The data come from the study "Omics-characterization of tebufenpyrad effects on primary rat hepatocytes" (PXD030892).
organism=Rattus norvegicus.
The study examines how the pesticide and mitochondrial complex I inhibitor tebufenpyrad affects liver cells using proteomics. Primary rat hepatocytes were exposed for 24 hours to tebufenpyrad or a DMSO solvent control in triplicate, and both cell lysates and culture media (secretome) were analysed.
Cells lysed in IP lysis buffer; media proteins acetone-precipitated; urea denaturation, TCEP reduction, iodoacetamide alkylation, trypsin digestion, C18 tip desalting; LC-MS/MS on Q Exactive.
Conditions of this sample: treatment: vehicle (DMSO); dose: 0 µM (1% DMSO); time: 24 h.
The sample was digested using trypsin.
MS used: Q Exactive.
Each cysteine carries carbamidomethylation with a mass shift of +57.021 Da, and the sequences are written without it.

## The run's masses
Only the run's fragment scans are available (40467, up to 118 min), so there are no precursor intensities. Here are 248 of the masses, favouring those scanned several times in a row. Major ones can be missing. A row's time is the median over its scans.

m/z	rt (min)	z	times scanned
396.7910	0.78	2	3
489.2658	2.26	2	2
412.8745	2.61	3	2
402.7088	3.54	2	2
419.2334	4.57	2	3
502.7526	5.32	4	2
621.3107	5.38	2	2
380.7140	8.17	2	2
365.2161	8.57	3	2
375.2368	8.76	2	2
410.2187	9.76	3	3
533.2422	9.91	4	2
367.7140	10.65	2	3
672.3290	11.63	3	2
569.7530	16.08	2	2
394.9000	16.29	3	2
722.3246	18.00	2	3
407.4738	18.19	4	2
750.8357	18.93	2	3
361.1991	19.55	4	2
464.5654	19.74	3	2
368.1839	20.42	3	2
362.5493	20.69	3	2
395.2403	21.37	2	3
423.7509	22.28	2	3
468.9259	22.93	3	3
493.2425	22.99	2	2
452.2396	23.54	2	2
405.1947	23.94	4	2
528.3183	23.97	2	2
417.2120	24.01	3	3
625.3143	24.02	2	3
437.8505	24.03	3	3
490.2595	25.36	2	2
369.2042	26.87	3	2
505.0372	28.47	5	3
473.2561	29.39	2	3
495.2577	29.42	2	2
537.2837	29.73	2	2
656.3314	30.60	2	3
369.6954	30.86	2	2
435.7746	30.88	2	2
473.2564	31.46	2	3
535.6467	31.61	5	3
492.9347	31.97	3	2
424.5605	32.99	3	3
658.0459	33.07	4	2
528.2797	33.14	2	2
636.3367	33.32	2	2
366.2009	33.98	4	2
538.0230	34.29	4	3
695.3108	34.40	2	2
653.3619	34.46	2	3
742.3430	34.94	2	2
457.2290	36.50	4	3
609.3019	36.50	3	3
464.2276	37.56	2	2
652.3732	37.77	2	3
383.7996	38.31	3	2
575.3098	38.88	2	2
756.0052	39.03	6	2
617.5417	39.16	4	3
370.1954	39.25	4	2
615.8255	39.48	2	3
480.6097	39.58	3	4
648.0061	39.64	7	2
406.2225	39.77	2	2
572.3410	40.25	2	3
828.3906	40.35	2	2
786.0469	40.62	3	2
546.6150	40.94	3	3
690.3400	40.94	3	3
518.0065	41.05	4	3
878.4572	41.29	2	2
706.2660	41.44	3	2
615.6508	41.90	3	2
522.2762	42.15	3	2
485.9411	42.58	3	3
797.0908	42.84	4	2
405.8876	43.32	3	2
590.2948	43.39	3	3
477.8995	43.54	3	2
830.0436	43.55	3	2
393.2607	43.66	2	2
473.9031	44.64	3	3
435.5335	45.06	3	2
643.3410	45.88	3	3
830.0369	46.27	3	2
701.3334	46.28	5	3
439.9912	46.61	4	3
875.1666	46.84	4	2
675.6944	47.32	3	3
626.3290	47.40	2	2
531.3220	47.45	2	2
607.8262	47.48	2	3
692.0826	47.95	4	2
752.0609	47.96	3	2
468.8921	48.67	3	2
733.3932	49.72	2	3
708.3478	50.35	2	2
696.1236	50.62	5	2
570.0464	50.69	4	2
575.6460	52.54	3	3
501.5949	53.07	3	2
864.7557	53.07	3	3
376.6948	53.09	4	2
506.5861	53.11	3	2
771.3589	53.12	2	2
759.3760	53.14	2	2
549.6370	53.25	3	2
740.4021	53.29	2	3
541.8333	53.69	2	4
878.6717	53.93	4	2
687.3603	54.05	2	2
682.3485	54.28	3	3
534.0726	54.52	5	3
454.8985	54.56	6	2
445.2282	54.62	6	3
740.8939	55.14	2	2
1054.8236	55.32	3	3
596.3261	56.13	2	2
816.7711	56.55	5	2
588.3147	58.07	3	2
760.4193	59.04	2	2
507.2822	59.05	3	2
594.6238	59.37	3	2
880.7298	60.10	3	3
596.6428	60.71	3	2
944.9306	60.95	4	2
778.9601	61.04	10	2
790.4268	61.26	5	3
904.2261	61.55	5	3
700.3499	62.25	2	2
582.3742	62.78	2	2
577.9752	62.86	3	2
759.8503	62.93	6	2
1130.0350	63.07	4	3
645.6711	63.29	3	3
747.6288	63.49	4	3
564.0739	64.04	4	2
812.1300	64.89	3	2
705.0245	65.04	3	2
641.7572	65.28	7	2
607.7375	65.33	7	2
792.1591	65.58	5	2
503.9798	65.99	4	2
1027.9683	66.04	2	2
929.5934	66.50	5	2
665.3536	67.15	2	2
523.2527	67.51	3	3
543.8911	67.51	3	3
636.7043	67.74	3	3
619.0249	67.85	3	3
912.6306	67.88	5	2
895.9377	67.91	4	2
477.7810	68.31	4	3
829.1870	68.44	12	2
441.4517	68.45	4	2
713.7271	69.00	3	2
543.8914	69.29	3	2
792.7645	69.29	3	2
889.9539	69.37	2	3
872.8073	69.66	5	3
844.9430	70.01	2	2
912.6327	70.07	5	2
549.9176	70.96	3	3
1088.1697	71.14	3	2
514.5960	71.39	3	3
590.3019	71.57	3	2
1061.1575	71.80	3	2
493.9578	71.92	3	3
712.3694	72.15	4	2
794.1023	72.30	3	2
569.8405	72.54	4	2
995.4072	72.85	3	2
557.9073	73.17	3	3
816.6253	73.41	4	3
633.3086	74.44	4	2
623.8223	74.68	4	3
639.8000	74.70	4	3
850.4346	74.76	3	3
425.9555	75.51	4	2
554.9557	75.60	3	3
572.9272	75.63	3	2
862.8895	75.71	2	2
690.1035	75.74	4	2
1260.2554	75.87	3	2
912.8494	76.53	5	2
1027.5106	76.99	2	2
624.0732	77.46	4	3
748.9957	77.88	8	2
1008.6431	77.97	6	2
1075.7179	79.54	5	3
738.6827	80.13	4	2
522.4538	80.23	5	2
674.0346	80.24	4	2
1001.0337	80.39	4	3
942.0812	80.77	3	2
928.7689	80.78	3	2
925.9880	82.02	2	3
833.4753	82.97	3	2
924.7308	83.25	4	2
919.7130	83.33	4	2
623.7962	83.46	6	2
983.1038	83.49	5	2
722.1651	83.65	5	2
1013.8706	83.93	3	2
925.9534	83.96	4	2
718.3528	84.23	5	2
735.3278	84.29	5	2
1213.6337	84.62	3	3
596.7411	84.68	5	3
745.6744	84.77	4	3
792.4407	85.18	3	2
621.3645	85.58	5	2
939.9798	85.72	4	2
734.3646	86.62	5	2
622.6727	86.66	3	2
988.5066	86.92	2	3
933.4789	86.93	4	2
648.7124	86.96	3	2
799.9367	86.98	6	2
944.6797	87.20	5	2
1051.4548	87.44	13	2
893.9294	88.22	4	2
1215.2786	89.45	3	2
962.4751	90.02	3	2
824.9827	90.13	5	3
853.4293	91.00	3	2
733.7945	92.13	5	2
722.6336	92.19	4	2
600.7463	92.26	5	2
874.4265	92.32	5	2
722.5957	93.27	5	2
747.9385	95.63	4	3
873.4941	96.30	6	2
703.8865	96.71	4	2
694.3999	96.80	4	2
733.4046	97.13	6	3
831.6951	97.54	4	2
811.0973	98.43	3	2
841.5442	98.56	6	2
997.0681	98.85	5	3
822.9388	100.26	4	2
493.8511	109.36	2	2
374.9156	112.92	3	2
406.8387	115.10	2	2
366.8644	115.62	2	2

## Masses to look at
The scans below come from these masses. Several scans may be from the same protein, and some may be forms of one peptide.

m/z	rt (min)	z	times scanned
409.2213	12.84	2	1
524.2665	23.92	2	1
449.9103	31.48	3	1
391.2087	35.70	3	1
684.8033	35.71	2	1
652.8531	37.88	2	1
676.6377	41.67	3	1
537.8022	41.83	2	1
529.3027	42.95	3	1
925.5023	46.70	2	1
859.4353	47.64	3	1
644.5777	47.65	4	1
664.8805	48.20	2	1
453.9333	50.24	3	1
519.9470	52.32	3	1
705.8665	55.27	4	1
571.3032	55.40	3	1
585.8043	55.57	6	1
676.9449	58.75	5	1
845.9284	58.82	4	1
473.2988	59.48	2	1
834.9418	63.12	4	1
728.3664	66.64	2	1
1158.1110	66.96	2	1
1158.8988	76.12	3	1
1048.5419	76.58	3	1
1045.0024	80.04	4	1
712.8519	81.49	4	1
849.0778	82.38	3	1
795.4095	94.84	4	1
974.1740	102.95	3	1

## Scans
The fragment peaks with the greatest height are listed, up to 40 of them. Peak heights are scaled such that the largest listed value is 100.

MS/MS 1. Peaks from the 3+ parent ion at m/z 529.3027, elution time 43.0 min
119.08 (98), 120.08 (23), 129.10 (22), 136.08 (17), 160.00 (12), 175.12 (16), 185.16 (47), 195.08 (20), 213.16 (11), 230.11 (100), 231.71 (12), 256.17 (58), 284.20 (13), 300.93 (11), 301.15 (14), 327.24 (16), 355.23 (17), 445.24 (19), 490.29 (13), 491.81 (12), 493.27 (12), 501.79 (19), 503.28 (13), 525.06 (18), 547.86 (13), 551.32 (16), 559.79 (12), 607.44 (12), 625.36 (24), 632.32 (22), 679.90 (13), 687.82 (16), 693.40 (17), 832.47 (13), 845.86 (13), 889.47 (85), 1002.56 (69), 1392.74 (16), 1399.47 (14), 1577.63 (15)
What it could be:
1. TQAALVLGSLEARKE (99%)
What each peak is: y5+ 632.32; y7+ 832.47; y8+ 889.47; y8++ 445.24; y9+ 1002.56; y9++ 501.79; y10++ 551.32; b2+ 230.11; b3+ 301.15; y9-NH3++ 493.27; int(AAL) 256.17; int(ALV) 284.20

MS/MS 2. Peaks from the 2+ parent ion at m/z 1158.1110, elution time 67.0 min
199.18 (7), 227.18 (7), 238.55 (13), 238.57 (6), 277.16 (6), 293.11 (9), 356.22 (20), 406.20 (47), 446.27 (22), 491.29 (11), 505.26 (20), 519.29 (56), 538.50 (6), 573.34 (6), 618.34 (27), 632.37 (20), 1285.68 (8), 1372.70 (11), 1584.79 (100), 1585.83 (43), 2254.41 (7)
What it could be:
1. IIEYLVPDSGPEQSLLDASLR (90%)
What each peak is: y4+ 446.27; y12+ 1285.68; y13+ 1372.70; y15+ 1584.79; b2+ 227.18; b3+ 356.22; b4+ 519.29; b5+ 632.37; a2+ 199.18; a4+ 491.29; int(YL) 277.16; int(EY) 293.11; int(IEY) 406.20

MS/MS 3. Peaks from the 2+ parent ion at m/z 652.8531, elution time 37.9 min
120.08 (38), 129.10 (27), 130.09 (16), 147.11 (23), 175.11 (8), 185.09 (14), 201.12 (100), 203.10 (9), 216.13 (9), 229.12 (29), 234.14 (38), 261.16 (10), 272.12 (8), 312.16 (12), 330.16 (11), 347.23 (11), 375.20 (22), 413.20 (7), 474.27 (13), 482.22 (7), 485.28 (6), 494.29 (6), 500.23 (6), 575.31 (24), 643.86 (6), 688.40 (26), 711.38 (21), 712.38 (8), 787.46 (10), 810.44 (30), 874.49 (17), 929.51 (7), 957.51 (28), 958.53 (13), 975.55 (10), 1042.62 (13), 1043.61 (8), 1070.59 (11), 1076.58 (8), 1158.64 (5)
What it could be:
1. DITTSVLTVNNK (90%)
What each peak is: y1+ 147.11; y2+ 261.16; y3+ 375.20; y4+ 474.27; y5+ 575.31; y6+ 688.40; y7+ 787.46; y8+ 874.49; y9+ 975.55; y10+ 1076.58; b2+ 229.12; b3+ 330.16; y1-H2O+ 129.10; y1-NH3+ 130.09; y9-NH3+ 958.53; b3-H2O+ 312.16; b4-H2O+ 413.20; b5-H2O+ 500.23; b7-H2O+ 712.38; a2+ 201.12; precursor-H2O++ 643.86; int(TT-CO) 175.11; int(TT-H2O) 185.09; int(TT) 203.10
Looks chimeric with: RTQVPEVFLSK, 2+, precursor 652.37. Ions: y2+ 234.14; y3+ 347.23; b4+ 485.28; y4+ 494.29; b8+ 957.51

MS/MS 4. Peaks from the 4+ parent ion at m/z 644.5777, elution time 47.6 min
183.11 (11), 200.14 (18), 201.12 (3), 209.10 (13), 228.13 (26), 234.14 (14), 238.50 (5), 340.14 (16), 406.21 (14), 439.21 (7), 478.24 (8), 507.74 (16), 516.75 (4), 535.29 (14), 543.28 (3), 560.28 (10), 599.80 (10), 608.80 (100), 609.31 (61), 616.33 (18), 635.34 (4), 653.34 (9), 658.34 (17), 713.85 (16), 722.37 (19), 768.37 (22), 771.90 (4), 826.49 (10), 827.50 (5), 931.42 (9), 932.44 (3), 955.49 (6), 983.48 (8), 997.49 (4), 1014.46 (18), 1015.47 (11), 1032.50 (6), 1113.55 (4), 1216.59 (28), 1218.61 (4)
What it could be:
1. AHMVTLDYTVQVPGAGRDGAPGFSK as its M+1 isotope (99%)
What each peak is: y2+ 234.14; y5+ 535.29; y12++ 560.28; y13+ 1216.59; y13++ 608.80; y13+++ 406.21; y14++ 658.34; y15++ 722.37; y16++ 771.90; b2+ 209.10; b3+ 340.14; b4+ 439.21; b6+ 653.34; b7+ 768.37; b8+ 931.42; b9+ 1032.50; b9++ 516.75; y13-H2O++ 599.80; y15-NH3++ 713.85; b6-H2O+ 635.34; b9-H2O+ 1014.46; b9-H2O++ 507.74; b10-H2O+ 1113.55; int(VT-H2O) 183.11; int(VQ-CO) 200.14; int(VT) 201.12; int(VQ) 228.13

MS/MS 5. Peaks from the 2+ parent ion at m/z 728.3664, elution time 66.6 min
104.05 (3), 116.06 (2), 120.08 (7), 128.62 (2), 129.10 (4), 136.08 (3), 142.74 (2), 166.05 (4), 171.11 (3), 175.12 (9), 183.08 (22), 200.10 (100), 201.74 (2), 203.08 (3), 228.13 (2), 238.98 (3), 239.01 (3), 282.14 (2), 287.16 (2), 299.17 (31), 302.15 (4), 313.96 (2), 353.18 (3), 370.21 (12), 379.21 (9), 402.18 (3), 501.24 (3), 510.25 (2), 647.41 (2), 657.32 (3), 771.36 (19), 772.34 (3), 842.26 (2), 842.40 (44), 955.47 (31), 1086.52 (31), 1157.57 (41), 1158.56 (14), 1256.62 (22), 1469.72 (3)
What it could be:
1. AQGLSGQEAEGPRR (90%)
What each peak is: y1+ 175.12; y10+ 1086.52; y12+ 1256.62; b2+ 200.10; b4+ 370.21; b8+ 771.36; b9+ 842.40; b2-NH3+ 183.08; b4-NH3+ 353.18; int(GL) 171.11; int(QGL) 299.17

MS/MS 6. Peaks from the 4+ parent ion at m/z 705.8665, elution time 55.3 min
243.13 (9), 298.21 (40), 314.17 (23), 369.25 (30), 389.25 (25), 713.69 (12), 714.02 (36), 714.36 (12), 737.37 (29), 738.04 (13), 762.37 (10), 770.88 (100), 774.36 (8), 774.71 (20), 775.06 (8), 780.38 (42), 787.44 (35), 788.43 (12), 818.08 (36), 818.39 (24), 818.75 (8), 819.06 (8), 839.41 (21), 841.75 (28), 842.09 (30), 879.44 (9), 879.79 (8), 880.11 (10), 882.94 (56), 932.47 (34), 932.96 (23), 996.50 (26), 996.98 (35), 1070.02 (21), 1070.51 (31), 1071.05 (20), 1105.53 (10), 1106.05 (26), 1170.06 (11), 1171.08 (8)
What it could be:
1. ALLALEAFQVSHPCRQPDTPAELRT (99%)
What each peak is: y3+ 389.25; y7+ 787.44; y13++ 770.88; y14++ 839.41; y15++ 882.94; y16++ 932.47; y17++ 996.50; y18++ 1070.02; y18+++ 713.69; y19++ 1105.53; y19+++ 737.37; y20++ 1170.06; y20+++ 780.38; y21+++ 818.08; y22+++ 841.75; y23+++ 879.44; b3+ 298.21; b4+ 369.25; y13-NH3++ 762.37; int(LE) 243.13; int(ALE) 314.17; y18++ 13C 1070.51

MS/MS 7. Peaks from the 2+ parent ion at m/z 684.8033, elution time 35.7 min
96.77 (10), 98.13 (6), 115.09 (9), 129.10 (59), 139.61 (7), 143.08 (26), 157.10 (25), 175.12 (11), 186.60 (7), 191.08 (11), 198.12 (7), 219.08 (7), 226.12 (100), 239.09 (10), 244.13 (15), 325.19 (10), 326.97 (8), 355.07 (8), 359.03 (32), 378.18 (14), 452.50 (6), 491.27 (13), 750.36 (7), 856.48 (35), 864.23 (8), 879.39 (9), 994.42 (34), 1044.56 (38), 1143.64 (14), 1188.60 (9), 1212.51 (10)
What it could be:
1. GVSMDECVLCAK (99%)
What each peak is: y3+ 378.18; y4+ 491.27; y6+ 750.36; y7+ 879.39; y8+ 994.42; y10+ 1212.51; b2+ 157.10; b3+ 244.13; b3-H2O+ 226.12; a2+ 129.10; int(SM-CO) 191.08; int(SM) 219.08

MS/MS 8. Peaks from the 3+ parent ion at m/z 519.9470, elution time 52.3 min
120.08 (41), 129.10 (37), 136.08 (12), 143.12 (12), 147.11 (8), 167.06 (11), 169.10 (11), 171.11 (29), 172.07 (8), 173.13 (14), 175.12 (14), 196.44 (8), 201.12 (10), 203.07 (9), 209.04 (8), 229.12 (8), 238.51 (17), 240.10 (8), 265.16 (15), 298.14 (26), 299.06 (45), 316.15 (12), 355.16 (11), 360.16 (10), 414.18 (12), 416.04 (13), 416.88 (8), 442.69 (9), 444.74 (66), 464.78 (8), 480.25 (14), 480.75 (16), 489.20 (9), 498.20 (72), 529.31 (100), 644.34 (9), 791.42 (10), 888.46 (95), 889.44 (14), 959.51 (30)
What it could be:
1. LGLDSLAPFDPKER (99%)
What each peak is: y1+ 175.12; y4+ 529.31; y4++ 265.16; y5+ 644.34; y6+ 791.42; y7+ 888.46; y7++ 444.74; y8+ 959.51; y8++ 480.25; b2+ 171.11; a2+ 143.12; int(AP) 169.10; int(SL-CO) 173.13; int(SL) 201.12; int(DS) 203.07; int(LD) 229.12; int(LDS-H2O) 298.14; int(LDS) 316.15; int(PFD) 360.16; immonium F 120.08; y8++ 13C 480.75

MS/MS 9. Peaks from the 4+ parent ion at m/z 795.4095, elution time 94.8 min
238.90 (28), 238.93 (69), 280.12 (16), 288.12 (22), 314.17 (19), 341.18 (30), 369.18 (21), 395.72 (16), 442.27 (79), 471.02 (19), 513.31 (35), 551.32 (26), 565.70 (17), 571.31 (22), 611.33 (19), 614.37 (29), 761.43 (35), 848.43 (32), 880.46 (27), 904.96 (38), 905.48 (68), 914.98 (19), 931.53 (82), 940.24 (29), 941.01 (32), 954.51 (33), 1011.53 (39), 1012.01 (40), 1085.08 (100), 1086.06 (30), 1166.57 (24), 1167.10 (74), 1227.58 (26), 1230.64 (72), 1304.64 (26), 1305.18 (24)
What it could be:
1. ALETGVFGAYFNVLINLKDMTDDVFKEK as its M+1 isotope (85%)
2. none of these (15%)
What each peak is: y4+ 551.32; y7+ 880.46; y10+ 1227.58; y14++ 848.43; y15++ 904.96; y16++ 954.51; y17++ 1011.53; y18++ 1085.08; y21++ 1230.64; b3+ 314.17; b6+ 571.31; int(ETG) 288.12

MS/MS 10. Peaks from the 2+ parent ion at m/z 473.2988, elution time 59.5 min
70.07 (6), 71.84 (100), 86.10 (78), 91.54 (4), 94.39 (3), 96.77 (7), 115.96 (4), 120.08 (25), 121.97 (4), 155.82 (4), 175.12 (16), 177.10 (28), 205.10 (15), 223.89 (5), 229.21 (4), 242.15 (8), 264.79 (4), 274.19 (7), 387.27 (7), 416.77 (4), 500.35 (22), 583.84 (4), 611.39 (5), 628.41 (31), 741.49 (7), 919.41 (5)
What it could be:
1. GFIQLLVR (99%)
What each peak is: y1+ 175.12; y2+ 274.19; y3+ 387.27; y4+ 500.35; y5+ 628.41; y6+ 741.49; b2+ 205.10; y5-NH3+ 611.39; a2+ 177.10; immonium L/I 86.10; immonium F 120.08

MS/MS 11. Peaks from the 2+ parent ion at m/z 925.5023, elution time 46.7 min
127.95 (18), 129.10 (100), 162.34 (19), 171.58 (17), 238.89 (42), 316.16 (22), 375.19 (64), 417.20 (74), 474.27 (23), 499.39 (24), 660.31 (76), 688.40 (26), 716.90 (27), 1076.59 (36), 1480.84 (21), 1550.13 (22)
What it could be:
1. SDLTKDITTSVLTVNNK as its M+1 isotope (90%)
What each peak is: y3+ 375.19; y4+ 474.27; y6+ 688.40; y10+ 1076.59; y13++ 716.90; b3+ 316.16; b4+ 417.20; b6+ 660.31; y1-H2O+ 129.10

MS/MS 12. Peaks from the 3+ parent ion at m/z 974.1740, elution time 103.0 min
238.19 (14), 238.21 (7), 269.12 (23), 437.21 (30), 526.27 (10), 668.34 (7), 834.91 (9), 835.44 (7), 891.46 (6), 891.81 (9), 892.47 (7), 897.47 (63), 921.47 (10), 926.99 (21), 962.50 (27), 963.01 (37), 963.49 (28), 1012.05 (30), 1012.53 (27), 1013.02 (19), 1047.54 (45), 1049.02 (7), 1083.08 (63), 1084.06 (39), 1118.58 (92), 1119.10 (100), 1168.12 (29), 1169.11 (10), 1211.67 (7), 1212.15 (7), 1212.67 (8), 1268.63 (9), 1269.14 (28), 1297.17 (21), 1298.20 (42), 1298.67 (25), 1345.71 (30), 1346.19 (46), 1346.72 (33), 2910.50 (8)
What it could be:
1. SAAPGGGSVAAAVAALGAALASMVGQMTYGRR as its M+1 isotope (90%)
What each peak is: y16++ 834.91; y17++ 891.46; y18++ 926.99; y19++ 962.50; y20++ 1012.05; y21++ 1047.54; y22++ 1083.08; y23++ 1118.58; y24++ 1168.12; y28++ 1297.17; y29++ 1345.71; y29+++ 897.47; int(PGGG) 269.12

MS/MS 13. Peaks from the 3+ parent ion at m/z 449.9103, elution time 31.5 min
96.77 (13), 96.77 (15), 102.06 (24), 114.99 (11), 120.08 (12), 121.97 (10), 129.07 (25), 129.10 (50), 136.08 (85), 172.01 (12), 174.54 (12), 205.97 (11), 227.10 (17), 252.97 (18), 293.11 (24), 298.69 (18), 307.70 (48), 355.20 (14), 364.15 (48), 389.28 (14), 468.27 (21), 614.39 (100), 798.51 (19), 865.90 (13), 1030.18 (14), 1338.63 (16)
What it could be:
1. AGEYEALPEKLK (90%)
What each peak is: y5+ 614.39; y5++ 307.70; y7+ 798.51; b2+ 129.07; y1-H2O+ 129.10; y5-H2O++ 298.69; int(PE) 227.10; int(EY) 293.11; int(PEK) 355.20; int(YEA) 364.15; immonium E 102.06; immonium Y 136.08

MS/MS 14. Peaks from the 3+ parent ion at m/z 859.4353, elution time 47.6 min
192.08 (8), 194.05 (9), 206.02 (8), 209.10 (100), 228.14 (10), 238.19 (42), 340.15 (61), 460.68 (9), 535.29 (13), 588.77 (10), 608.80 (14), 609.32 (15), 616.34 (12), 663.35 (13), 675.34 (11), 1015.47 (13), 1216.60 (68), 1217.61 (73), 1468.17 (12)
What it could be:
1. AHMVTLDYTVQVPGAGRDGAPGFSK as its M+2 isotope (60%)
2. none of these (40%)
What each peak is: y5+ 535.29; y7+ 663.35; y13+ 1216.60; y13++ 608.80; b2+ 209.10; b3+ 340.15; y13+ 13C 1217.61

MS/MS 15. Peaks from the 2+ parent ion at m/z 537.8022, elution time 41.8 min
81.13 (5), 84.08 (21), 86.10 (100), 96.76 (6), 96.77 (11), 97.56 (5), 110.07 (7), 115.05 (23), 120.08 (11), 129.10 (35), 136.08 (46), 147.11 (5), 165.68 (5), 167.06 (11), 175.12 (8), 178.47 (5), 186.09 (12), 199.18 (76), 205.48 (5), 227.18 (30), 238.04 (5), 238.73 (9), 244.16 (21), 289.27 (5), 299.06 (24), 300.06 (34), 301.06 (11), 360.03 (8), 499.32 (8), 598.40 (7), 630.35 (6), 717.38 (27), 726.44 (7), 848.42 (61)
What it could be:
1. IIMSVLNER (65%)
2. none of these (35%)
What each peak is: y1+ 175.12; y5+ 630.35; y6+ 717.38; y7+ 848.42; b2+ 227.18; a2+ 199.18; immonium L/I 86.10

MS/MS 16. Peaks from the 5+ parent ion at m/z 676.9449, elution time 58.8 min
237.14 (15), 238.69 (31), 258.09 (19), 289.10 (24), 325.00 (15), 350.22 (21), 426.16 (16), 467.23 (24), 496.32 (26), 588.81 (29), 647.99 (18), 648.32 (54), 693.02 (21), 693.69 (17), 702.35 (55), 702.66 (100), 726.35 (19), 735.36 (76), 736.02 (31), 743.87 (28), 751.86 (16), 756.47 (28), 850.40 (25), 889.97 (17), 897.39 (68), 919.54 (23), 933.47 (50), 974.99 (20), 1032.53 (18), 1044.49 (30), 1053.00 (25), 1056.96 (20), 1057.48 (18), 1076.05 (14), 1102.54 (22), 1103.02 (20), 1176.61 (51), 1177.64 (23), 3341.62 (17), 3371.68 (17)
What it could be:
1. CQHSVLGDFKPYRPGQAYVPCYFIHVLK as its M+1 isotope (90%)
What each peak is: y4+ 496.32; y6+ 756.47; y7+ 919.54; y9+ 1176.61; y9++ 588.81; b2+ 289.10; b3+ 426.16; b8+ 897.39; b17+++ 647.99; b18++ 1053.00; b18+++ 702.35; b19++ 1102.54; b19+++ 735.36; b18-NH3++ 1044.49; int(HV) 237.14; int(PC) 258.09; b17+++ 13C 648.32

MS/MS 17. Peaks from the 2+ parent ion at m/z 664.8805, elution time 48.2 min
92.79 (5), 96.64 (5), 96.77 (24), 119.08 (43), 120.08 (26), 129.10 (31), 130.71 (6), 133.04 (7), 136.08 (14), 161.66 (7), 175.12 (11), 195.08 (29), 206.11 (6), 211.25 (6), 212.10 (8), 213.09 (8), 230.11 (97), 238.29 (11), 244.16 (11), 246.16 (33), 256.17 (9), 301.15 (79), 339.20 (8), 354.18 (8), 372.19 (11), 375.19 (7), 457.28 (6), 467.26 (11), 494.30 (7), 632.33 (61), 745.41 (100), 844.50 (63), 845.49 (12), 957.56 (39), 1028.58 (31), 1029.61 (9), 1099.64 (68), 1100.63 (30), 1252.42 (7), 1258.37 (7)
Compared with scan 1, the neutral mass is about 257.14 Da lighter. The peaks in common include that scan's b2+ and b3+. Shifted by that mass: that scan's y5+ to 375.19 (y3+ here), y8+ to 632.33 (y6+ here), y9+ to 745.41 (y7+ here).
What it could be:
1. TQAALVLGSLEAR (99%)
What each peak is: y1+ 175.12; y2+ 246.16; y3+ 375.19; y6+ 632.33; y7+ 745.41; y8+ 844.50; y9+ 957.56; y11+ 1099.64; b2+ 230.11; b3+ 301.15; b4+ 372.19; b2-H2O+ 212.10; b2-NH3+ 213.09; b4-H2O+ 354.18; b5-H2O+ 467.26; int(AAL) 256.17

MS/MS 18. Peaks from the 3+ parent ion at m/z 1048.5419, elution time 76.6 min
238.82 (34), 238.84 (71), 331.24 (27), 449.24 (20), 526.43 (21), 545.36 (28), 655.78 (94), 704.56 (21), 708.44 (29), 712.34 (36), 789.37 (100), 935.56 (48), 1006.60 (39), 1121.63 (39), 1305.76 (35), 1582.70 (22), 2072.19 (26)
What it could be:
1. LADVMEQHQEELATIEALDAGAVYTLALK as its M+1 isotope (90%)
What each peak is: y3+ 331.24; y5+ 545.36; y6+ 708.44; y9+ 935.56; y10+ 1006.60; y11+ 1121.63; y13+ 1305.76; b11++ 655.78; b12++ 712.34; b14-H2O++ 789.37; int(YTLA) 449.24

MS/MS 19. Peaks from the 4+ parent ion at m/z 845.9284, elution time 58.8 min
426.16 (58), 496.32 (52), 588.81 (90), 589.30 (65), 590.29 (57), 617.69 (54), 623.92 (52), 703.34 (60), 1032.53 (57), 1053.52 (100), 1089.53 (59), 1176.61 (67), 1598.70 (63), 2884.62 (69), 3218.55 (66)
What it could be:
1. CQHSVLGDFKPYRPGQAYVPCYFIHVLK as its M+1 isotope (60%)
2. none of these (40%)
What each peak is: y4+ 496.32; y9+ 1176.61; y9++ 588.81; b3+ 426.16

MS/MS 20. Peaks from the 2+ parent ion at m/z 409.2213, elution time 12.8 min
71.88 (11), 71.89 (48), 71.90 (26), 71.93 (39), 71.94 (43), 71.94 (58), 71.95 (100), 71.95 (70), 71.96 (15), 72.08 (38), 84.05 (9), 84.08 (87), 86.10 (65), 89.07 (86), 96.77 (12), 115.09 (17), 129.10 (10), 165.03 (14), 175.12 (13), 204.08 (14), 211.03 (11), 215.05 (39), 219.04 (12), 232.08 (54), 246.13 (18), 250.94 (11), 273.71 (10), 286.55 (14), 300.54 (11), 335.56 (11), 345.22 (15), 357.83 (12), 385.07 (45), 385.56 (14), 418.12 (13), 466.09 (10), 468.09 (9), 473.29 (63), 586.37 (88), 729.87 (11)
What it could be:
1. ACLQVAR (90%)
What each peak is: y1+ 175.12; y3+ 345.22; y4+ 473.29; y5+ 586.37; b2+ 232.08; a2+ 204.08; immonium V 72.08; immonium Q-NH3 84.05; immonium L/I 86.10

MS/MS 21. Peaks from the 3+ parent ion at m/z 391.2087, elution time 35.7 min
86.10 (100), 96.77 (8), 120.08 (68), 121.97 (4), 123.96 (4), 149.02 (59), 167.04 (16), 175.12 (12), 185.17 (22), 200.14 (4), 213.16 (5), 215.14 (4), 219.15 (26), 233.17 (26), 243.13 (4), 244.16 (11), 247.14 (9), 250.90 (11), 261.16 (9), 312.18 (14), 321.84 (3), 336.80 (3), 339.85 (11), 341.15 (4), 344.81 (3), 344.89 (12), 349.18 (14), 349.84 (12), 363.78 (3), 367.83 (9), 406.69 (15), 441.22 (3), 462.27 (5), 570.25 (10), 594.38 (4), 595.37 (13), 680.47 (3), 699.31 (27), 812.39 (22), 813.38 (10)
What it could be:
1. LFVLEEEHR (99%)
What each peak is: y1+ 175.12; y2+ 312.18; y3+ 441.22; y4+ 570.25; y5+ 699.31; y6+ 812.39; y6++ 406.69; b2+ 261.16; y5-H2O++ 341.15; a2+ 233.17; int(VL-CO) 185.17; int(VL) 213.16; int(LE-CO) 215.14; int(FV-CO) 219.15; int(LE) 243.13; int(FV) 247.14; immonium L/I 86.10; immonium F 120.08

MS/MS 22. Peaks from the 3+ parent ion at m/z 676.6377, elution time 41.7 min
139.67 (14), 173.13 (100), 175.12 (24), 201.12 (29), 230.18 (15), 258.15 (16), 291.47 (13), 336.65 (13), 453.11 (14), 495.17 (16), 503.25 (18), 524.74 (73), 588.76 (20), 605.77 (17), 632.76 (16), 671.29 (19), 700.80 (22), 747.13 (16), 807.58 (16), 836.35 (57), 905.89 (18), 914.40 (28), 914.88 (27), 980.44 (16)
What it could be:
1. SLGVAAEGIPDQYADGEAAR + a calcium ion in place of two protons (+37.947 Da) (site open) (40%)
2. none of these (60%)
What each peak is: y1+ 175.12; y5+ 503.25; y9+ 980.44; y13++ 700.80; y16++ 836.35; y18++ 914.40; b2+ 201.12; b3+ 258.15; y7-NH3++ 336.65; y18-NH3++ 905.89; a2+ 173.13

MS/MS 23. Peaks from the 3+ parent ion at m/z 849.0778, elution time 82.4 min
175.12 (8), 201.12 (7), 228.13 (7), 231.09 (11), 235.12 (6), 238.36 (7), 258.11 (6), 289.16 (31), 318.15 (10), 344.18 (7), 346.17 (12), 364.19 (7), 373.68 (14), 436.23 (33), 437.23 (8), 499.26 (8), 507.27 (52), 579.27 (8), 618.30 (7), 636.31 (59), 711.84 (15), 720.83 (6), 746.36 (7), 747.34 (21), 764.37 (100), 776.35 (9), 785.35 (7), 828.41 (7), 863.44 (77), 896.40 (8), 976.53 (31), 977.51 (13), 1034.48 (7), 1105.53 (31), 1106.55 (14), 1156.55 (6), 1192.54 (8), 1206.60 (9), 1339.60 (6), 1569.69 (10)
What it could be:
1. LSYYPHCLASFTELVQEAFGGR (99%)
What each peak is: y1+ 175.12; y3+ 289.16; y4+ 436.23; y5+ 507.27; y6+ 636.31; y7+ 764.37; y8+ 863.44; y9+ 976.53; y11+ 1206.60; b2+ 201.12; b3+ 364.19; b8+ 1034.48; b9+ 1105.53; b10+ 1192.54; b11+ 1339.60; b12++ 720.83; b13+ 1569.69; b13++ 785.35; y6-H2O+ 618.30; y7-H2O+ 746.36; y7-NH3+ 747.34; y7-H2O++ 373.68; b3-H2O+ 346.17; b12-H2O++ 711.84; b13-H2O++ 776.35; int(VQ) 228.13; int(PH) 235.12; int(QE) 258.11; int(TEL) 344.18; int(PHCLA) 579.27

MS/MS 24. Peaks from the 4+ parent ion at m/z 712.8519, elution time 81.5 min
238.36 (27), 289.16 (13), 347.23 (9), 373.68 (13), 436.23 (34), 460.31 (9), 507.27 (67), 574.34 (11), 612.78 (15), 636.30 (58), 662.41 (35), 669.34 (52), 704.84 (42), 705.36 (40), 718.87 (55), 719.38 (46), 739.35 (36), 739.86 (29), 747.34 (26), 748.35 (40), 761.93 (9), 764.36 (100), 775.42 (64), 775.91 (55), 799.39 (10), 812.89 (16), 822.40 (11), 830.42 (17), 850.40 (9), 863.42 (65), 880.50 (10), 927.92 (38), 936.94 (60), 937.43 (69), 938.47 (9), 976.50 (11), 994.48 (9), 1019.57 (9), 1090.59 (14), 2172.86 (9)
Relative to scan 23, the neutral mass is about 303.17 Da heavier. Recurring here: scan 23's y3+, y4+, y5+, y6+ and y7+. Shifted by that mass, divided by the ion's charge: scan 23's b13++ to 936.94 (b15++ here).
What it could be:
1. FRLSYYPHCLASFTELVQEAFGGR (90%)
What each peak is: y3+ 289.16; y4+ 436.23; y5+ 507.27; y6+ 636.30; y7+ 764.36; b6+ 830.42; b9++ 612.78; b10++ 669.34; b11++ 704.84; b12++ 748.35; b15++ 936.94; y7-NH3+ 747.34; y7-H2O++ 373.68; b12-H2O++ 739.35; b13-H2O++ 812.89; b14-H2O++ 863.42; b15-H2O++ 927.92

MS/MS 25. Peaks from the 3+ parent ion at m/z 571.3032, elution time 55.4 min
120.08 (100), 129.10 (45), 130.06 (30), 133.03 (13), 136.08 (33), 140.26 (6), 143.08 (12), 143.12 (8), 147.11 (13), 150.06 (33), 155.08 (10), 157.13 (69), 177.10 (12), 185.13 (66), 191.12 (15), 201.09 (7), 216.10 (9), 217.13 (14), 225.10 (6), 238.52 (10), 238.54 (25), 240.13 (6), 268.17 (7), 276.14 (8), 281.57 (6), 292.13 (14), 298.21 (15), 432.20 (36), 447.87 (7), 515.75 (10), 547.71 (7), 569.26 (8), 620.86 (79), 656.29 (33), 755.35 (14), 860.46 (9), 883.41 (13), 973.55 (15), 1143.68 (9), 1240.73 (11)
What it could be:
1. ALLALEAFQVSHPCR (99%)
What each peak is: y3+ 432.20; y4+ 569.26; y5+ 656.29; y6+ 755.35; y7+ 883.41; y8++ 515.75; b2+ 185.13; b3+ 298.21; a2+ 157.13; int(EA) 201.09; int(SH) 225.10; int(FQ) 276.14; immonium F 120.08

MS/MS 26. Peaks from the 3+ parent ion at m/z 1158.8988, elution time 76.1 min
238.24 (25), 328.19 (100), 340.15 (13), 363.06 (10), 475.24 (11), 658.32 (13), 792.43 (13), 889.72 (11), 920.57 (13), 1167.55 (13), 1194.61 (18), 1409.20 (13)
What it could be:
1. VLDVACGTGVDSIMLVEEGFSVTSVDASDKMLK as its M+2 isotope (60%)
2. none of these (40%)
What each peak is: y7+ 792.43; y11+ 1194.61; b3+ 328.19; b6+ 658.32

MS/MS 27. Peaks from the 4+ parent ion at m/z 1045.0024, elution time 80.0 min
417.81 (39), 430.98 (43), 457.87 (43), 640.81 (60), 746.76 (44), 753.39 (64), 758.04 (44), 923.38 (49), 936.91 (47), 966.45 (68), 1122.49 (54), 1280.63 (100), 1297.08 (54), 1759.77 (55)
What it could be:
1. GGFTIFWADDGLDTGDLLLQKECEVLPDDTVSTLYNR as its M+3 isotope (35%)
2. GGFTIFWADDGLDTGDLLLQ(+0.98)KECEVLPDDTVSTLYNR as its M+2 isotope (25%)
3. none of these (40%)
Deamidation and a 13C precursor both add about 1 Da.
What each peak is (top candidate): y6+ 753.39; y11+ 1280.63; y11++ 640.81

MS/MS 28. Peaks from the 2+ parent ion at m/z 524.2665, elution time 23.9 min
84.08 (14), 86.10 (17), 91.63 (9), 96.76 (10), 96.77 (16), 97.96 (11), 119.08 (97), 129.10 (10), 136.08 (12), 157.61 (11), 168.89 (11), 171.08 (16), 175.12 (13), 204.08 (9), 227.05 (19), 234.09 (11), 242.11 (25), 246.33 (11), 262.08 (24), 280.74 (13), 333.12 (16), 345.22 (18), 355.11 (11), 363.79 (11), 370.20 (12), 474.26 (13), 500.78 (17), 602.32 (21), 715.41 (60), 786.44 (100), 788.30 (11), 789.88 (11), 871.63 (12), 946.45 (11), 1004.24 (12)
What it could be:
1. TCALQEGLR (99%)
What each peak is: y1+ 175.12; y3+ 345.22; y4+ 474.26; y5+ 602.32; y6+ 715.41; y7+ 786.44; b2+ 262.08; b3+ 333.12; a2+ 234.09; immonium L/I 86.10

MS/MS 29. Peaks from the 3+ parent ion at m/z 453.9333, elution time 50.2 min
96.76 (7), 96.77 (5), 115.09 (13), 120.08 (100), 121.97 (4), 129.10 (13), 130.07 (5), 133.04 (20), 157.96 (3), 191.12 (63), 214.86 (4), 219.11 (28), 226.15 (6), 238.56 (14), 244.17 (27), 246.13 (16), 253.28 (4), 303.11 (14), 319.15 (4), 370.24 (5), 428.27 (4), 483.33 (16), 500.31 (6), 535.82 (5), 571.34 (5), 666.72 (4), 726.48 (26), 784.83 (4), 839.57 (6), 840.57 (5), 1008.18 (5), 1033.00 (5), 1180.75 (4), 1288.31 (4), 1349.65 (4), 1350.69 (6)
What it could be:
1. AFAACLGAIKLPK (99%)
What each peak is: y2+ 244.17; y7+ 726.48; y8+ 839.57; y9++ 500.31; y10++ 535.82; y11++ 571.34; b2+ 219.11; y1-H2O+ 129.10; y2-H2O+ 226.15; a2+ 191.12; int(AAC) 303.11; immonium F 120.08; immonium C(cam) 133.04

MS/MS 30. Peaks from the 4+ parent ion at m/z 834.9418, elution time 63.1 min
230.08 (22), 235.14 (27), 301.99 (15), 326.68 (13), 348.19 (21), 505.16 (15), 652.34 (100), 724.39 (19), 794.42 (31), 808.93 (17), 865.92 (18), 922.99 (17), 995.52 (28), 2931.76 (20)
What it could be:
1. ALYVSDKLQAGTVFINTYNKTDVAAPFGGFK as its M+1 isotope (55%)
2. none of these (45%)
What each peak is: y6+ 652.34; y6++ 326.68; y8+ 794.42; y18++ 995.52; b3+ 348.19

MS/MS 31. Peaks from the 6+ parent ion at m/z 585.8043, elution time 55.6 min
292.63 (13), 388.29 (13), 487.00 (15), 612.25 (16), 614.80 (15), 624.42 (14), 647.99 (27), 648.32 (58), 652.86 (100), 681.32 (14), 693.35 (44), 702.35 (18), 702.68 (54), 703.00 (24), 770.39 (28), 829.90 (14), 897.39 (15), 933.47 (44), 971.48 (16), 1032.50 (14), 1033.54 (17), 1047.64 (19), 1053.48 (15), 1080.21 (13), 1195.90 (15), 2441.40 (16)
What it could be:
1. CQHSVLGDFKPYRPGQAYVPCYFIHVLKK as its M+2 isotope (90%)
What each peak is: y3+ 388.29; y5+ 624.42; y8+ 1047.64; y10++ 652.86; b5+ 612.25; b8+ 897.39; b17++ 971.48; b17+++ 647.99; b18+++ 702.35; b17+++ 13C 648.32; b18+++ 13C 702.68

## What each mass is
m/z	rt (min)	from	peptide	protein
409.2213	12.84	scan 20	ACLQVAR	Iah1
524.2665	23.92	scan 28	TCALQEGLR	Ftcd
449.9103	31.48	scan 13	AGEYEALPEKLK	Ftcd
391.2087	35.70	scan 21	LFVLEEEHR	Ftcd
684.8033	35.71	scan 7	GVSMDECVLCAK	Ftcd
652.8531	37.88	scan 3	DITTSVLTVNNK	Gnmt
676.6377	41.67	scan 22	SLGVAAEGIPDQYADGEAAR and a calcium ion in place of two protons (+37.947 Da), position not fixed by the fragments (only a guess)	Gnmt, if the peptide is right
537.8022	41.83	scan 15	IIMSVLNER (uncertain)	Complement C2 (A0A8J8YKQ8), if the peptide is right
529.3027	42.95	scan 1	TQAALVLGSLEARKE	Ftcd
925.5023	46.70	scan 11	SDLTKDITTSVLTVNNK as its M+1 isotope	Gnmt
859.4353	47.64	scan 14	AHMVTLDYTVQVPGAGRDGAPGFSK as its M+2 isotope (uncertain)	Gnmt, if the peptide is right
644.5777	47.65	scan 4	AHMVTLDYTVQVPGAGRDGAPGFSK as its M+1 isotope	Gnmt
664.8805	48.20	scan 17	TQAALVLGSLEAR	Ftcd
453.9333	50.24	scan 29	AFAACLGAIKLPK	Ftcd
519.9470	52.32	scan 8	LGLDSLAPFDPKER	Ftcd
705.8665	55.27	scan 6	ALLALEAFQVSHPCRQPDTPAELRT	Gstz1
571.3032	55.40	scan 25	ALLALEAFQVSHPCR	Gstz1
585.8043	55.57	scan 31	CQHSVLGDFKPYRPGQAYVPCYFIHVLKK as its M+2 isotope	Gnmt
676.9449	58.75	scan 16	CQHSVLGDFKPYRPGQAYVPCYFIHVLK as its M+1 isotope	Gnmt
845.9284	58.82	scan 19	CQHSVLGDFKPYRPGQAYVPCYFIHVLK as its M+1 isotope (uncertain)	Gnmt, if the peptide is right
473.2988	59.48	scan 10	GFIQLLVR	Aldh1l1
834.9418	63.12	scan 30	ALYVSDKLQAGTVFINTYNKTDVAAPFGGFK as its M+1 isotope (uncertain)	Aldh1l1, if the peptide is right
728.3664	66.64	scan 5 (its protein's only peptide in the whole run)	AQGLSGQEAEGPRR	Bsn (rests on one peptide)
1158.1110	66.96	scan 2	IIEYLVPDSGPEQSLLDASLR	Ftcd
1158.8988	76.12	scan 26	VLDVACGTGVDSIMLVEEGFSVTSVDASDKMLK as its M+2 isotope (uncertain)	Gnmt, if the peptide is right
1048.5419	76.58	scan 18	LADVMEQHQEELATIEALDAGAVYTLALK as its M+1 isotope	Aldh1l1
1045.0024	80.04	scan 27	GGFTIFWADDGLDTGDLLLQKECEVLPDDTVSTLYNR as its M+3 isotope (only a guess)	Aldh1l1, if the peptide is right
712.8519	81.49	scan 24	FRLSYYPHCLASFTELVQEAFGGR	Gnmt
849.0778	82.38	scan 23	LSYYPHCLASFTELVQEAFGGR	Gnmt
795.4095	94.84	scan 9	ALETGVFGAYFNVLINLKDMTDDVFKEK as its M+1 isotope	Ftcd
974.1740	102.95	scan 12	SAAPGGGSVAAAVAALGAALASMVGQMTYGRR as its M+1 isotope	Ftcd

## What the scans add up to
- Scans 1, 2, 7, 8, 9, 12, 13, 17, 21, 28 and 29: 11 peptides of Formimidoyltransferase-cyclodeaminase (Ftcd, O88618). These scans cover residues 98-109, 143-154, 291-299, 307-341, 351-382, 415-427, 437-445, 486-513 and 527-541 of its 541 residues.
- Scans 3, 4, 11, 16, 23, 24 and 31: 7 peptides of Glycine N-methyltransferase (Gnmt, P13255). These scans cover residues 197-291 of its 293 residues. Scans 14, 19, 22 and 26 may belong here too.
- Scans 6 and 25: 2 peptides of Maleylacetoacetate isomerase (Gstz1, P57113). These scans cover residues 192-216 of its 216 residues.
- Scans 10 and 18: 2 peptides of Cytosolic 10-formyltetrahydrofolate dehydrogenase (Aldh1l1, P28037). These scans cover residues 386-393 and 492-520 of its 902 residues. Scans 27 and 30 may belong here too.